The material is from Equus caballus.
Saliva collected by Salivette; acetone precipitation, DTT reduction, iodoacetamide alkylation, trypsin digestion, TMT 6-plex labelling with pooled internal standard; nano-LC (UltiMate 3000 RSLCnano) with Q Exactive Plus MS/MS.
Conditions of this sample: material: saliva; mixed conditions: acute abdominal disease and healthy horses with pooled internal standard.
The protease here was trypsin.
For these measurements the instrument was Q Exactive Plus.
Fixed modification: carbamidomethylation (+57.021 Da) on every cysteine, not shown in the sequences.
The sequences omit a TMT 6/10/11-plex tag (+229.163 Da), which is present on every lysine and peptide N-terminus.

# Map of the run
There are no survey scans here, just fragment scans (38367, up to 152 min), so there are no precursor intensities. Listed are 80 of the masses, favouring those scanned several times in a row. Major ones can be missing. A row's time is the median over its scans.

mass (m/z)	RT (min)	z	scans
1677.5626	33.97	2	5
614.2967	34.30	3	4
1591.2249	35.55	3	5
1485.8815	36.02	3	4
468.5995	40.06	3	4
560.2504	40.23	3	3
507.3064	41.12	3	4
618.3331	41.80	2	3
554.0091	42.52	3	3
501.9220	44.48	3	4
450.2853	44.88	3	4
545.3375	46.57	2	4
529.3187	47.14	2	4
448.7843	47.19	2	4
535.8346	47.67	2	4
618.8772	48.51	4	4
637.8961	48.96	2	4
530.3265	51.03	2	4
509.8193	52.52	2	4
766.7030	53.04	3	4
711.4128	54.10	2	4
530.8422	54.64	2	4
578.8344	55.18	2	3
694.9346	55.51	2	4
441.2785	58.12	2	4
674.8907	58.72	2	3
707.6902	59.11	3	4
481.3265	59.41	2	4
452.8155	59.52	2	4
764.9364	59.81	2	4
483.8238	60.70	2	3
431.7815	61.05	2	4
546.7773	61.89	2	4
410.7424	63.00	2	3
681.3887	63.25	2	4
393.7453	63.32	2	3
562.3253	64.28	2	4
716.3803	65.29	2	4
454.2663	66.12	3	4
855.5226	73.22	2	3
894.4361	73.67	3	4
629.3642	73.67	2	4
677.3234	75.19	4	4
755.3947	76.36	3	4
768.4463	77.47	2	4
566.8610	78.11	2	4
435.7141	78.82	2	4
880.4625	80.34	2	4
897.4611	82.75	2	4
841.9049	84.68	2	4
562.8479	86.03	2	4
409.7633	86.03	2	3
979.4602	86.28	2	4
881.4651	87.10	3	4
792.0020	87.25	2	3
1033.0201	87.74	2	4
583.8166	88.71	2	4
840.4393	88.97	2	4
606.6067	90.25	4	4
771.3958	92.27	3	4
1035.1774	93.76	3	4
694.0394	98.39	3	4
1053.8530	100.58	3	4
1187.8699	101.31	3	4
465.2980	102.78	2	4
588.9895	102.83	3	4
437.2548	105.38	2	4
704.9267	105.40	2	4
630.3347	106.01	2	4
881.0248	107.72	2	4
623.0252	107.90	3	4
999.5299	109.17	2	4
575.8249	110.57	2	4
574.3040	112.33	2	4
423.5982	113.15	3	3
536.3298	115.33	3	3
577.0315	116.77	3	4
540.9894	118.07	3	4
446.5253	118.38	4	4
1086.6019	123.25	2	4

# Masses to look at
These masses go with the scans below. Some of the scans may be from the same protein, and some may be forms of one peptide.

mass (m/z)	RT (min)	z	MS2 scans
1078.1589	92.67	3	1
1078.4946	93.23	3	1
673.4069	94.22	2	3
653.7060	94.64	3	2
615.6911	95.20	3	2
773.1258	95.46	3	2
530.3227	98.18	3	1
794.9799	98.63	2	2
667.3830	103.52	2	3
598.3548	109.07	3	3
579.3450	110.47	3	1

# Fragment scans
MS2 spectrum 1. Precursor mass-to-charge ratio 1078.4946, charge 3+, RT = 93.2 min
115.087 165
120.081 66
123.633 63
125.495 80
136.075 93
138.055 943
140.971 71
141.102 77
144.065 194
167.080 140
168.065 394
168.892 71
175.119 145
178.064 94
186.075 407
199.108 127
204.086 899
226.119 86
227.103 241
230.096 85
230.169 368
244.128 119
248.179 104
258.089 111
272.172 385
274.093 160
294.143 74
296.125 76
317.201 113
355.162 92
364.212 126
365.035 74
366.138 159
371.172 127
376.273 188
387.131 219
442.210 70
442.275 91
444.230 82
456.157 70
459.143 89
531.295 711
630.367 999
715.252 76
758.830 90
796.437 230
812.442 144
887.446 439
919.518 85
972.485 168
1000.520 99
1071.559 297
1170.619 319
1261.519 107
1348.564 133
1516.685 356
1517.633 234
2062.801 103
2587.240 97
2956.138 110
Fragment annotation: 175.119 -> y1 +R; 272.172 -> y2 +P; 442.275 -> y4 +GL; 812.442 -> y7 +PLC; 972.485 -> y8 +C; 1348.564 -> y11 +SCE; 1516.685 -> y13 +PA; 758.830 -> y13²⁺; 2062.801 -> y17; 317.201 -> b1 +S; 531.295 -> b3 +VD; 630.367 -> b4 +V; 887.446 -> b6 +PC; 1000.520 -> b7 +I; 1071.559 -> b8 +A; 1170.619 -> b9 +V; 371.172 -> internal PCI; 387.131 -> internal PEC; 442.210 -> internal PCIA; 715.252 -> internal PECCPA; 230.169 -> whole tag
Leading candidate: SVDVPCIAVPECCPASCECPLCGLPR selected as M+1
Reliability: 99%

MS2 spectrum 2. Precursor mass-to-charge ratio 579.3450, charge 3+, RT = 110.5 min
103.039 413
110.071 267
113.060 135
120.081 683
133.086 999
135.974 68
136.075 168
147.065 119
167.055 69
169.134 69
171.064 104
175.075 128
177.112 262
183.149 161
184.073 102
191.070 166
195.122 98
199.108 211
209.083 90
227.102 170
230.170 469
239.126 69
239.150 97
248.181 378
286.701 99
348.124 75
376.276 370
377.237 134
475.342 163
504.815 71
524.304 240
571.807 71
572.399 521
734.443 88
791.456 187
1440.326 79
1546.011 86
Fragment annotation: 376.276 -> y1 +K; 475.342 -> y2 +V; 572.399 -> y3 +P; 286.701 -> y3²⁺; 377.237 -> b1 +F; 524.304 -> b2 +F; 734.443 -> b4 +PL; 791.456 -> b5 +G; 120.081 -> F immonium; 230.170 -> whole tag
Leading candidate: FFPLGFPEPVK
Reliability: 99%

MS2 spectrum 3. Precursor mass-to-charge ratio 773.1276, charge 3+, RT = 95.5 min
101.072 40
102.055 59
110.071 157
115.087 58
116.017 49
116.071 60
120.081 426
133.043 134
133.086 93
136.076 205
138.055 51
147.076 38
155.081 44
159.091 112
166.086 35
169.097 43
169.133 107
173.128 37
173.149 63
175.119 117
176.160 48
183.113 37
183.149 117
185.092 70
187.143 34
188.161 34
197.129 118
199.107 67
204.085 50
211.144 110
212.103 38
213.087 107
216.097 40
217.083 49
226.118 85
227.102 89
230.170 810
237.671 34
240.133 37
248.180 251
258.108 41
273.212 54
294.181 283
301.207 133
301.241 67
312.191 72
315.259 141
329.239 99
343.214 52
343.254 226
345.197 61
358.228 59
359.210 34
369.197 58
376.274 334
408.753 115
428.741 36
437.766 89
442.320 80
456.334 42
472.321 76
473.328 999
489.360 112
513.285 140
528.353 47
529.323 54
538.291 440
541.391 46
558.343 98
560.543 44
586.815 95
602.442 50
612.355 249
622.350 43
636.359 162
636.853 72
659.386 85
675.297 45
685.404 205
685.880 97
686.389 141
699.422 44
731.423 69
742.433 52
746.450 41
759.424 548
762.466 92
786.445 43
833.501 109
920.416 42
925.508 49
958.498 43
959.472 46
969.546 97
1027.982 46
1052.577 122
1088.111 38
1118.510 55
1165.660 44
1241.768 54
Fragment annotation: 376.274 -> y1 +K; 489.360 -> y2 +I; 602.442 -> y3 +L; 762.466 -> y4 +C; 833.501 -> y5 +A; 1241.768 -> y9; 408.753 -> b3²⁺ +KND; 538.291 -> b6²⁺ +SGD; 586.815 -> b7²⁺ +P; 636.359 -> b8²⁺ +V; 685.880 -> b9²⁺ +V; 742.433 -> b10²⁺ +I; 133.043 -> C(cam) immonium; 230.170 -> whole tag
Leading candidate: KNDSGDPVVIACLIK selected as M+1
Reliability: 99%

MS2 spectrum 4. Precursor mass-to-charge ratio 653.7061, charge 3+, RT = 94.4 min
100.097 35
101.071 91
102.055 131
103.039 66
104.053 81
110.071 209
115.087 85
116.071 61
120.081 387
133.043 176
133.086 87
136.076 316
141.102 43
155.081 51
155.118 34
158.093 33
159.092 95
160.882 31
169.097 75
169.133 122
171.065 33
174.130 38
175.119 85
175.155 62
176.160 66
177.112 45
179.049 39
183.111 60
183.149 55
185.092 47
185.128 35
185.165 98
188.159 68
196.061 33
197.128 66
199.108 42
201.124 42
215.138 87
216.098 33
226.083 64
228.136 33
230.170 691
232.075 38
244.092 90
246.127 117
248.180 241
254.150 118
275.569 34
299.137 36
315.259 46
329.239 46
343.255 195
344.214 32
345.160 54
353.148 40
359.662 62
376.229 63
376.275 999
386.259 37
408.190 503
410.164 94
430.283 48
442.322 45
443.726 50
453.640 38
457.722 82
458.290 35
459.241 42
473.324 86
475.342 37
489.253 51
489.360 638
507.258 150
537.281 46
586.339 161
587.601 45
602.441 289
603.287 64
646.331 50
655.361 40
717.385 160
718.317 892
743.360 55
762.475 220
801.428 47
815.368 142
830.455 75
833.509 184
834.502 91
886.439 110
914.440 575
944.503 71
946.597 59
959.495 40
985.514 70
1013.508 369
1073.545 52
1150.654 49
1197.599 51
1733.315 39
Fragment annotation: 376.275 -> y1 +K; 489.360 -> y2 +I; 602.441 -> y3 +L; 762.475 -> y4 +C; 833.509 -> y5 +A; 946.597 -> y6 +I; 344.214 -> b1 +N; 459.241 -> b2 +D; 603.287 -> b4 +SG; 718.317 -> b5 +D; 815.368 -> b6 +P; 914.440 -> b7 +V; 1013.508 -> b8 +V; 886.439 -> a7; 985.514 -> a8; 345.160 -> internal IAC; 133.043 -> C(cam) immonium; 230.170 -> whole tag
Leading candidate: NDSGDPVVIACLIK
Reliability: 99%

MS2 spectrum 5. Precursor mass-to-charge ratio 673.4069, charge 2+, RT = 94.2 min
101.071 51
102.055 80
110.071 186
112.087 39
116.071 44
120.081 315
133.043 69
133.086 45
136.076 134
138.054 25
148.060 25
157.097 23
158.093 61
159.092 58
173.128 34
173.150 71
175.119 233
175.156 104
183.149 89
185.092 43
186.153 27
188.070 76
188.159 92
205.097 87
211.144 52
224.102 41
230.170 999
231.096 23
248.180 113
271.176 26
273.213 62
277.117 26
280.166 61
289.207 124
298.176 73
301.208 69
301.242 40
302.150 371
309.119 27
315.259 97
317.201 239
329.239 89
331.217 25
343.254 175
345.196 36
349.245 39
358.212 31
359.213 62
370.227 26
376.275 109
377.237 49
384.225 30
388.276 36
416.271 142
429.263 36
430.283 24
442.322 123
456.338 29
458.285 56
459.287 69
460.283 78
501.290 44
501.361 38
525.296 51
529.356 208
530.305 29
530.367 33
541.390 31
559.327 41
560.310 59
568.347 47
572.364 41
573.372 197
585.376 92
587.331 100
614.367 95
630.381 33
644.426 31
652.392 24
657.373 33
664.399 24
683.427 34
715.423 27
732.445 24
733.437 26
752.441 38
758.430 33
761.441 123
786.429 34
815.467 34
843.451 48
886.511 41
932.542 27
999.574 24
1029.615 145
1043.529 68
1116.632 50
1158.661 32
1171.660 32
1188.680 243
Fragment annotation: 175.119 -> y1 +R; 585.376 -> y5; 732.445 -> y6 +F; 932.542 -> y8 +SI; 1029.615 -> y9 +P; 317.201 -> b1 +S; 501.290 -> b3 +PS; 614.367 -> b4 +I; 761.441 -> b5 +F; 158.093 -> y1-NH3; 271.176 -> y2-NH3; 358.212 -> y3-NH3; 568.347 -> y5-NH3; 715.423 -> y6-NH3; 289.207 -> a1; 664.399 -> p-H2O²⁺; 280.166 -> internal PSI-H2O; 298.176 -> internal PSI; 112.087 -> R-NH3 immonium; 120.081 -> F immonium; 230.170 -> whole tag
Leading candidate: SPSIFPLSLR
Reliability: 99%

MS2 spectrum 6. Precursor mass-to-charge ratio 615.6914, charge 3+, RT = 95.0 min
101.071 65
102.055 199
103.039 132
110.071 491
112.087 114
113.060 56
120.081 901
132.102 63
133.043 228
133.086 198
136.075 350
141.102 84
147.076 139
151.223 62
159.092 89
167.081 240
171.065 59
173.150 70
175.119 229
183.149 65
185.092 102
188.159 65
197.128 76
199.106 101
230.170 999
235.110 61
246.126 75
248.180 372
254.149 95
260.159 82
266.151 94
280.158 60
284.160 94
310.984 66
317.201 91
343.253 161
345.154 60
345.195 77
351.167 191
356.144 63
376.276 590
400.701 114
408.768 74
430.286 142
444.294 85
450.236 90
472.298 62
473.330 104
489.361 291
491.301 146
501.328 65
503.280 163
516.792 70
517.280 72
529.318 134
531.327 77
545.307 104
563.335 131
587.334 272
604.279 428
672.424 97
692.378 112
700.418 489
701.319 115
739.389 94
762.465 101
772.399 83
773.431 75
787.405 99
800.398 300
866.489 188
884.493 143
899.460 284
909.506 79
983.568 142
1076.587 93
Compared with scan 4, the neutral mass is about 114.04 Da lighter. Recurring here: scan 4's y1, y2 and y4. Moved by the same mass: scan 4's b2 to 345.195 (b1 here), b5 to 604.279 (b4 here), b6 to 701.319 (b5 here), b7 to 800.398 (b6 here), b8 to 899.460 (b7 here).
Fragment annotation: 376.276 -> y1 +K; 489.361 -> y2 +I; 762.465 -> y4 +CL; 345.195 -> b1 +D; 604.279 -> b4 +SGD; 701.319 -> b5 +P; 800.398 -> b6 +V; 899.460 -> b7 +V; 317.201 -> a1; 772.399 -> a6; 133.043 -> C(cam) immonium; 230.170 -> whole tag
Leading candidate: DSGDPVVIACLIK
Reliability: 99%

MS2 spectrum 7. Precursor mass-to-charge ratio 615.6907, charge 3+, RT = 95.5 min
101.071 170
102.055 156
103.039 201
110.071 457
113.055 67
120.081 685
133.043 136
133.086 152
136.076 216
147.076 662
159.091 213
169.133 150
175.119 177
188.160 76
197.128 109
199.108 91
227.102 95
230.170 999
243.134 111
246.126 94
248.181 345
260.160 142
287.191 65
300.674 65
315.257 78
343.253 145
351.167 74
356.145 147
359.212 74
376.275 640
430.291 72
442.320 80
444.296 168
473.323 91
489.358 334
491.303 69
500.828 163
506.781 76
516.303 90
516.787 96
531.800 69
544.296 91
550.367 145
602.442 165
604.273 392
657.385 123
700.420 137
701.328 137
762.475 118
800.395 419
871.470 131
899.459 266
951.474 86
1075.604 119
The same precursor as scan 6. Shared peaks include that scan's b4, b5, b6, b7, y1, y2 and y4.
Fragment annotation: 376.275 -> y1 +K; 489.358 -> y2 +I; 602.442 -> y3 +L; 762.475 -> y4 +C; 604.273 -> b4; 701.328 -> b5 +P; 800.395 -> b6 +V; 899.459 -> b7 +V; 871.470 -> a7; 133.043 -> C(cam) immonium; 230.170 -> whole tag
Leading candidate: DSGDPVVIACLIK
Reliability: 99%

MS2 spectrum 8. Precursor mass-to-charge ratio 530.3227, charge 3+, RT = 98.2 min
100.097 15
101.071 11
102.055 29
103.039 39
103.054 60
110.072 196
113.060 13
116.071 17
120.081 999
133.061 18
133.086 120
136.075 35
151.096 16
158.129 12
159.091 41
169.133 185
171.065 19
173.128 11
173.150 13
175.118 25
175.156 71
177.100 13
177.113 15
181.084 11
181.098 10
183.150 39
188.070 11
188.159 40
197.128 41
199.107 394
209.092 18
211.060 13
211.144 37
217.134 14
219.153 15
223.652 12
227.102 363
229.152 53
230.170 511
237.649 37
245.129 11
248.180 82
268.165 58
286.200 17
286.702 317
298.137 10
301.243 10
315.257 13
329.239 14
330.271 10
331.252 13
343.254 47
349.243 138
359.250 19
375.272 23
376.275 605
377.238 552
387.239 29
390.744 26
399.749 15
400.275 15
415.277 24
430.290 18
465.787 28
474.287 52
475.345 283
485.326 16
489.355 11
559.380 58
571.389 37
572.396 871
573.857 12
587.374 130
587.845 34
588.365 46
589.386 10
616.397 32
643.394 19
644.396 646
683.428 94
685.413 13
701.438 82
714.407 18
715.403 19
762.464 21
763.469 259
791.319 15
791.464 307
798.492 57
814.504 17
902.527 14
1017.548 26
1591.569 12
Relative to scan 2, this peptide measures about 147.07 Da lighter. Shared peaks include scan 2's b1, y1, y2, y3 and y3²⁺. Shifted by that mass: that scan's b4 to 587.374 (b3 here), b5 to 644.396 (b4 here).
Fragment annotation: 376.275 -> y1 +K; 475.345 -> y2 +V; 572.396 -> y3 +P; 286.702 -> y3²⁺; 701.438 -> y4 +E; 798.492 -> y5 +P; 399.749 -> y5²⁺; 377.238 -> b1 +F; 474.287 -> b2 +P; 587.374 -> b3 +L; 644.396 -> b4 +G; 791.464 -> b5 +F; 359.250 -> y1-NH3; 683.428 -> y4-H2O; 390.744 -> y5-H2O²⁺; 349.243 -> a1; 559.380 -> a3; 616.397 -> a4; 763.469 -> a5; 169.133 -> internal PV-CO; 183.150 -> internal PL-CO; 197.128 -> internal PV; 199.107 -> internal PE-CO; 209.092 -> internal PE-H2O; 211.144 -> internal PL; 217.134 -> internal FP-CO; 227.102 -> internal PE; 245.129 -> internal FP; 268.165 -> internal PLG; 102.055 -> E immonium; 120.081 -> F immonium; 230.170 -> whole tag
Leading candidate: FPLGFPEPVK
Reliability: 99%

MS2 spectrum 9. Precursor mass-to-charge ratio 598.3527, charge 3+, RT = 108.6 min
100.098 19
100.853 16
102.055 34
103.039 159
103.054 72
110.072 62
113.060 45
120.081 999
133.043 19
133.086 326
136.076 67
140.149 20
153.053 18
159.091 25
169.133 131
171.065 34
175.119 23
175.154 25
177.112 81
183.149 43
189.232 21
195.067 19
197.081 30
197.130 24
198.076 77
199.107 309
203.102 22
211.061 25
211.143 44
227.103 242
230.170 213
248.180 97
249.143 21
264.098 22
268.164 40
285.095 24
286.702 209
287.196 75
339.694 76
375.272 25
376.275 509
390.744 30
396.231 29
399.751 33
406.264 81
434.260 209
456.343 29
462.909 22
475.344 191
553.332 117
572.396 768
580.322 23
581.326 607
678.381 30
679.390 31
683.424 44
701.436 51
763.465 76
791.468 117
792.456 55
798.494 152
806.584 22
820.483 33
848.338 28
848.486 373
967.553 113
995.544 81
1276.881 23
Compared with scan 2, the neutral mass is about 57.02 Da heavier. Recurring here: scan 2's y1, y2, y3 and y3²⁺. Moved by the same mass: that scan's b1 to 434.260 (b2 here), b2 to 581.326 (b3 here), b4 to 791.468 (b5 here), b5 to 848.486 (b6 here).
Fragment annotation: 376.275 -> y1 +K; 475.344 -> y2 +V; 572.396 -> y3 +P; 286.702 -> y3²⁺; 701.436 -> y4 +E; 798.494 -> y5 +P; 399.751 -> y5²⁺; 287.196 -> b1 +G; 434.260 -> b2 +F; 581.326 -> b3 +F; 678.381 -> b4 +P; 791.468 -> b5 +L; 848.486 -> b6 +G; 995.544 -> b7 +F; 683.424 -> y4-H2O; 390.744 -> y5-H2O²⁺; 406.264 -> a2; 553.332 -> a3; 763.465 -> a5; 169.133 -> internal PV-CO; 183.149 -> internal PL-CO; 197.130 -> internal PV; 199.107 -> internal PE-CO; 211.143 -> internal PL; 227.103 -> internal PE; 268.164 -> internal PLG; 102.055 -> E immonium; 120.081 -> F immonium; 230.170 -> whole tag
Leading candidate: GFFPLGFPEPVK
Reliability: 99%

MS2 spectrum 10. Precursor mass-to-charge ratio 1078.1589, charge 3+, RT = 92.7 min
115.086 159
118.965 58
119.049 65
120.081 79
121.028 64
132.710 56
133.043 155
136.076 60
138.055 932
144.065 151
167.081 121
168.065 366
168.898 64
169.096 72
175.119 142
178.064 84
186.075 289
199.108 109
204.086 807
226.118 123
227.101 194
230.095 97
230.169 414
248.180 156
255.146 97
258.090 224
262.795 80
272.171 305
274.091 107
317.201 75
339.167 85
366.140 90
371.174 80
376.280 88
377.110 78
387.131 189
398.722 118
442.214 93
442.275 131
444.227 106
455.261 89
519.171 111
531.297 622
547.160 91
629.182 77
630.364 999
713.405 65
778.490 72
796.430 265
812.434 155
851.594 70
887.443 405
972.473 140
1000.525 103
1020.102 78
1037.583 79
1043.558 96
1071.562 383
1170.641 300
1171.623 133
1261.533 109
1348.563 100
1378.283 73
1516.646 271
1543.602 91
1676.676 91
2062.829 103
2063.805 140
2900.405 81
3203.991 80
Fragment annotation: 175.119 -> y1 +R; 272.171 -> y2 +P; 442.275 -> y4 +GL; 812.434 -> y7 +PLC; 972.473 -> y8 +C; 1261.533 -> y10 +CE; 1348.563 -> y11 +S; 1516.646 -> y13 +PA; 1676.676 -> y14 +C; 2062.829 -> y17 +PEC; 317.201 -> b1 +S; 531.297 -> b3 +VD; 630.364 -> b4 +V; 887.443 -> b6 +PC; 1000.525 -> b7 +I; 1071.562 -> b8 +A; 1170.641 -> b9 +V; 255.146 -> y2-NH3; 371.174 -> internal PCI; 377.110 -> internal SCE; 387.131 -> internal PEC; 444.227 -> internal CIAV; 547.160 -> internal PECC; 133.043 -> C(cam) immonium; 230.169 -> whole tag
Leading candidate: SVDVPCIAVPECCPASCECPLCGLPR
Reliability: 99%

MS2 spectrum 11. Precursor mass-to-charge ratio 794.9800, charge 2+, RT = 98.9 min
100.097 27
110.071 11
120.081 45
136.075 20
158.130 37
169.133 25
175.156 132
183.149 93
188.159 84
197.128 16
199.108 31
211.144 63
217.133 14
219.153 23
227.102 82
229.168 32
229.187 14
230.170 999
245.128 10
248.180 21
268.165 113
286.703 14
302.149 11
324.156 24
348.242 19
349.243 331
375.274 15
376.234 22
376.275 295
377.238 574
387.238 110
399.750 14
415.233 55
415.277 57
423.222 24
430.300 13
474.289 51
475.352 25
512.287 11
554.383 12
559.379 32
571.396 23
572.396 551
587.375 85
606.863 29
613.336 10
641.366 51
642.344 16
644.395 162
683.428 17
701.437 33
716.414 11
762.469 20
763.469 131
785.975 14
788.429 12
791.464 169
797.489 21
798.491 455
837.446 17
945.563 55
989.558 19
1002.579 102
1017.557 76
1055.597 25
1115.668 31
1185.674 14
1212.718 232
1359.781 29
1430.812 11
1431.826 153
Same neutral mass as scan 8, at another charge. Shared peaks include that scan's b3, b4, b5, y1, y3, y4, y5 and y5²⁺.
Fragment annotation: 376.275 -> y1 +K; 572.396 -> y3 +PV; 701.437 -> y4 +E; 798.491 -> y5 +P; 399.750 -> y5²⁺; 945.563 -> y6 +F; 1002.579 -> y7 +G; 1115.668 -> y8 +L; 1212.718 -> y9 +P; 606.863 -> y9²⁺; 377.238 -> b1 +F; 474.289 -> b2 +P; 587.375 -> b3 +L; 644.395 -> b4 +G; 791.464 -> b5 +F; 1017.557 -> b7 +PE; 554.383 -> y3-H2O; 683.428 -> y4-H2O; 349.243 -> a1; 559.379 -> a3; 763.469 -> a5; 989.558 -> a7; 785.975 -> p-H2O²⁺; 169.133 -> internal PV-CO; 183.149 -> internal PL-CO; 197.128 -> internal PV; 199.108 -> internal PE-CO; 211.144 -> internal PL; 217.133 -> internal FP-CO; 227.102 -> internal PE; 245.128 -> internal FP; 268.165 -> internal PLG; 302.149 -> internal GFP; 324.156 -> internal PEP; 415.233 -> internal PLGF; 423.222 -> internal PEPV; 512.287 -> internal PLGFP; 120.081 -> F immonium; 230.170 -> whole tag
Leading candidate: FPLGFPEPVK
Reliability: 99%

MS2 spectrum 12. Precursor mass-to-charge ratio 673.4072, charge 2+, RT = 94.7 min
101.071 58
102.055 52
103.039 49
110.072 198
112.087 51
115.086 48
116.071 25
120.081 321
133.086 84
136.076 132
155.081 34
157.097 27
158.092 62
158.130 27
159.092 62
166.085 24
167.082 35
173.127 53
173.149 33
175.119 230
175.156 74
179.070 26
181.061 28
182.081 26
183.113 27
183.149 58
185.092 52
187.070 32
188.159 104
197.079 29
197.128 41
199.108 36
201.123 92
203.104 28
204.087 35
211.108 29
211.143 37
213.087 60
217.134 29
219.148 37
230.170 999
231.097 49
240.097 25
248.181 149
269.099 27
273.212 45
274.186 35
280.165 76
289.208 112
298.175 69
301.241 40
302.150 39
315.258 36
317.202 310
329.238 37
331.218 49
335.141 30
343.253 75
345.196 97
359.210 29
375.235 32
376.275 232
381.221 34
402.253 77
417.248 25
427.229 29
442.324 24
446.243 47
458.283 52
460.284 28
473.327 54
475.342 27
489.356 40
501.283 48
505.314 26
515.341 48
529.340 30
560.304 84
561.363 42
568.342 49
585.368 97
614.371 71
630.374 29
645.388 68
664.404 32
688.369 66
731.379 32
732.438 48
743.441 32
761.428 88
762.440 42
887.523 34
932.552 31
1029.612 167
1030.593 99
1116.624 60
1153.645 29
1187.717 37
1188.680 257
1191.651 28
Same precursor as scan 5. Recurring here: that scan's b3, b4, b5, y1, y5, y6, y8 and y9.
Fragment annotation: 175.119 -> y1 +R; 375.235 -> y3 +SL; 585.368 -> y5 +PL; 732.438 -> y6 +F; 932.552 -> y8 +SI; 1029.612 -> y9 +P; 317.202 -> b1 +S; 501.283 -> b3 +PS; 614.371 -> b4 +I; 761.428 -> b5 +F; 158.092 -> y1-NH3; 568.342 -> y5-NH3; 289.208 -> a1; 664.404 -> p-H2O²⁺; 280.165 -> internal PSI-H2O; 298.175 -> internal PSI; 112.087 -> R-NH3 immonium; 120.081 -> F immonium; 230.170 -> whole tag
Leading candidate: SPSIFPLSLR
Reliability: 99%

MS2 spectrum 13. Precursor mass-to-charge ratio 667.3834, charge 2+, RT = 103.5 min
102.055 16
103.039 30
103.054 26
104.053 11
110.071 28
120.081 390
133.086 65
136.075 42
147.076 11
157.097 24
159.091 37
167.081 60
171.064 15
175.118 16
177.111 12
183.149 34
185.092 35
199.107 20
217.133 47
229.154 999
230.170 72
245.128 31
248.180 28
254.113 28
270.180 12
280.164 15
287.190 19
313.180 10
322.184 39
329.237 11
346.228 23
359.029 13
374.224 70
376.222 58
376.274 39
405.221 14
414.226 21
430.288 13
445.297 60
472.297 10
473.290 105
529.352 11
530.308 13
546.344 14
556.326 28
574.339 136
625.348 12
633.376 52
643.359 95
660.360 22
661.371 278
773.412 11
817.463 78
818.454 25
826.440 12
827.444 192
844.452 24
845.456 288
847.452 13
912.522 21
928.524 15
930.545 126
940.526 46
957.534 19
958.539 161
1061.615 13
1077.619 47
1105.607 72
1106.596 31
Fragment annotation: 229.154 -> y2 +PL; 376.222 -> y3 +F; 287.190 -> b1 +G; 374.224 -> b2 +S; 473.290 -> b3 +V; 574.339 -> b4 +T; 661.371 -> b5 +S; 845.456 -> b7 +PS; 958.539 -> b8 +I; 1105.607 -> b9 +F; 556.326 -> b4-H2O; 643.359 -> b5-H2O; 827.444 -> b7-H2O; 940.526 -> b8-H2O; 346.228 -> a2; 445.297 -> a3; 546.344 -> a4; 633.376 -> a5; 817.463 -> a7; 930.545 -> a8; 1077.619 -> a9; 157.097 -> internal SP-CO; 167.081 -> internal SP-H2O; 185.092 -> internal SP; 217.133 -> internal FP-CO; 245.128 -> internal FP; 120.081 -> F immonium; 230.170 -> whole tag
Leading candidate: GSVTSPSIFPL
Reliability: 99%

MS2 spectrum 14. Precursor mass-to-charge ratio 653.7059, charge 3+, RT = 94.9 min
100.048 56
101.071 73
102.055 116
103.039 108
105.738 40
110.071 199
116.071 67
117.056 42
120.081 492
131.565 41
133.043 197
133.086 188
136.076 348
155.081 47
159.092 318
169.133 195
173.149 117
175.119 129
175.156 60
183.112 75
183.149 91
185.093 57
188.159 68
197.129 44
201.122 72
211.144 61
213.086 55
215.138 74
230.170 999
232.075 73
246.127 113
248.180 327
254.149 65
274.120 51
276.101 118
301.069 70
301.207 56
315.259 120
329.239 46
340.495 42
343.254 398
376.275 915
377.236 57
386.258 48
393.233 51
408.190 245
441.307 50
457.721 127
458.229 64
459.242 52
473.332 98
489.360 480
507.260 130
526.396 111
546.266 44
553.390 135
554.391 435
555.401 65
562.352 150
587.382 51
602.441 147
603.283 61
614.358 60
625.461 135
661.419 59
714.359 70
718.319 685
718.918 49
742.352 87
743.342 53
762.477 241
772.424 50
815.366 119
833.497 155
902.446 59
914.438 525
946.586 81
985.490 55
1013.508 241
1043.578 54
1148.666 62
Same precursor as scan 4. The peaks in common include scan 4's b7, b8, y1, y2, y3, y4, y5 and y6.
Fragment annotation: 376.275 -> y1 +K; 489.360 -> y2 +I; 602.441 -> y3 +L; 762.477 -> y4 +C; 833.497 -> y5 +A; 946.586 -> y6 +I; 459.242 -> b2 +ND; 546.266 -> b3 +S; 603.283 -> b4 +G; 718.319 -> b5 +D; 815.366 -> b6 +P; 914.438 -> b7 +V; 1013.508 -> b8 +V; 133.043 -> C(cam) immonium; 230.170 -> whole tag
Leading candidate: NDSGDPVVIACLIK
Reliability: 99%

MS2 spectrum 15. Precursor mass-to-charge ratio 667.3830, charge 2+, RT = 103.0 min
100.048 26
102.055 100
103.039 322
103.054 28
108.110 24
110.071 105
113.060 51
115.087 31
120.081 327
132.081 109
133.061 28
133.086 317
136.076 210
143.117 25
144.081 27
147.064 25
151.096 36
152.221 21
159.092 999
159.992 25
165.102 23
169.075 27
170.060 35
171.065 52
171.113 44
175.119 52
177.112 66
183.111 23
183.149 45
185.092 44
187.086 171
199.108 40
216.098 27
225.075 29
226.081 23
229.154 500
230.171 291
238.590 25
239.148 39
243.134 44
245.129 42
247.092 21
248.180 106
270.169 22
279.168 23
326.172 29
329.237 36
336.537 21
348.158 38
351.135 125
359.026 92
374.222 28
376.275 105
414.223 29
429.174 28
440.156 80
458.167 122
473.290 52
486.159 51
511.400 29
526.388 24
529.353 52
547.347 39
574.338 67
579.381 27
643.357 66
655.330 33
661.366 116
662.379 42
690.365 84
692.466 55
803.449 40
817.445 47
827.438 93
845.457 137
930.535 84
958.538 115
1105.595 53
The same precursor as scan 13. The peaks in common include that scan's b2, b3, b4, b5, b7, b8, b9 and y2.
Fragment annotation: 229.154 -> y2 +PL; 374.222 -> b2 +GS; 473.290 -> b3 +V; 574.338 -> b4 +T; 661.366 -> b5 +S; 845.457 -> b7 +PS; 958.538 -> b8 +I; 1105.595 -> b9 +F; 643.357 -> b5-H2O; 827.438 -> b7-H2O; 120.081 -> F immonium; 230.171 -> whole tag
Leading candidate: GSVTSPSIFPL
Reliability: 99%

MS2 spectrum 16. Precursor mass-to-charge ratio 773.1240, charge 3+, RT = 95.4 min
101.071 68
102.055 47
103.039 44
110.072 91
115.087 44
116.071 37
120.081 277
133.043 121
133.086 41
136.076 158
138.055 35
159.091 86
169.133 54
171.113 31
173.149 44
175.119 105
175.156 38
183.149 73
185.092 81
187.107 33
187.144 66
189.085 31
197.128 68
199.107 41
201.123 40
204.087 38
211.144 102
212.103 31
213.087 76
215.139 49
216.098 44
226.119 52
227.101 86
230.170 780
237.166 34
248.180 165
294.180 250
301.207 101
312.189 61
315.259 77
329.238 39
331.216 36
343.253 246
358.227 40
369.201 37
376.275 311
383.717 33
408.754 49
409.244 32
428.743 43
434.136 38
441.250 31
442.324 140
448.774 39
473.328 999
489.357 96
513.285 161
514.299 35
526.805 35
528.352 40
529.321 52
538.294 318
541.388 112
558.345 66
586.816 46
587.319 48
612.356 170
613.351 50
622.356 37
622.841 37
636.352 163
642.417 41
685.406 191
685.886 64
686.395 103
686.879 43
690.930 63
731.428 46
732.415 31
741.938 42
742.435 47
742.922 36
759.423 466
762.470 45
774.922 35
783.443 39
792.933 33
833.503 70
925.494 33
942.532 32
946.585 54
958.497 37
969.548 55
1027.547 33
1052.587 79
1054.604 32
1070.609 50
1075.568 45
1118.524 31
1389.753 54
Fragment annotation: 376.275 -> y1 +K; 489.357 -> y2 +I; 762.470 -> y4 +CL; 833.503 -> y5 +A; 946.585 -> y6 +I; 408.754 -> b3²⁺ +KND; 1075.568 -> b6 +SGD; 538.294 -> b6²⁺; 586.816 -> b7²⁺ +P; 636.352 -> b8²⁺ +V; 685.886 -> b9²⁺ +V; 742.435 -> b10²⁺ +I; 741.938 -> y12-H2O²⁺; 942.532 -> b5-H2O; 133.043 -> C(cam) immonium; 230.170 -> whole tag; 587.319 -> b7²⁺ 13C
Leading candidate: KNDSGDPVVIACLIK selected as M+1
Reliability: 99%

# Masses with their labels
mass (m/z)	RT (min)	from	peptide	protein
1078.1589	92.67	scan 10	SVDVPCIAVPECCPASCECPLCGLPR	a variant or close relative of Ig-like domain-containing protein (H9GZV1)
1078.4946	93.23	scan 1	SVDVPCIAVPECCPASCECPLCGLPR selected as M+1	a variant or close relative of Ig-like domain-containing protein (H9GZV1)
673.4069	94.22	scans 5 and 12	SPSIFPLSLR	Ig-like domain-containing protein (H9GZV1)
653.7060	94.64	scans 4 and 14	NDSGDPVVIACLIK	Ig-like domain-containing protein (H9GZV1)
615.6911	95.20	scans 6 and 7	DSGDPVVIACLIK	Ig-like domain-containing protein (H9GZV1)
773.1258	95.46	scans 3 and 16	KNDSGDPVVIACLIK selected as M+1	Ig-like domain-containing protein (H9GZV1)
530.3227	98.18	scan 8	FPLGFPEPVK	Ig-like domain-containing protein (H9GZV1)
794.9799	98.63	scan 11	FPLGFPEPVK	Ig-like domain-containing protein (H9GZV1)
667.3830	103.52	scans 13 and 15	GSVTSPSIFPL	Ig-like domain-containing protein (H9GZV1)
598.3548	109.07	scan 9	GFFPLGFPEPVK	Ig-like domain-containing protein (H9GZV1)
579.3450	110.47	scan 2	FFPLGFPEPVK	Ig-like domain-containing protein (H9GZV1)

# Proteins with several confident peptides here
- Scans 1, 2, 3, 4, 5, 6, 7, 8, 9, 10, 11, 12, 13, 14, 15 and 16: 9 peptides of Ig-like domain-containing protein (H9GZV1) or of its close relatives.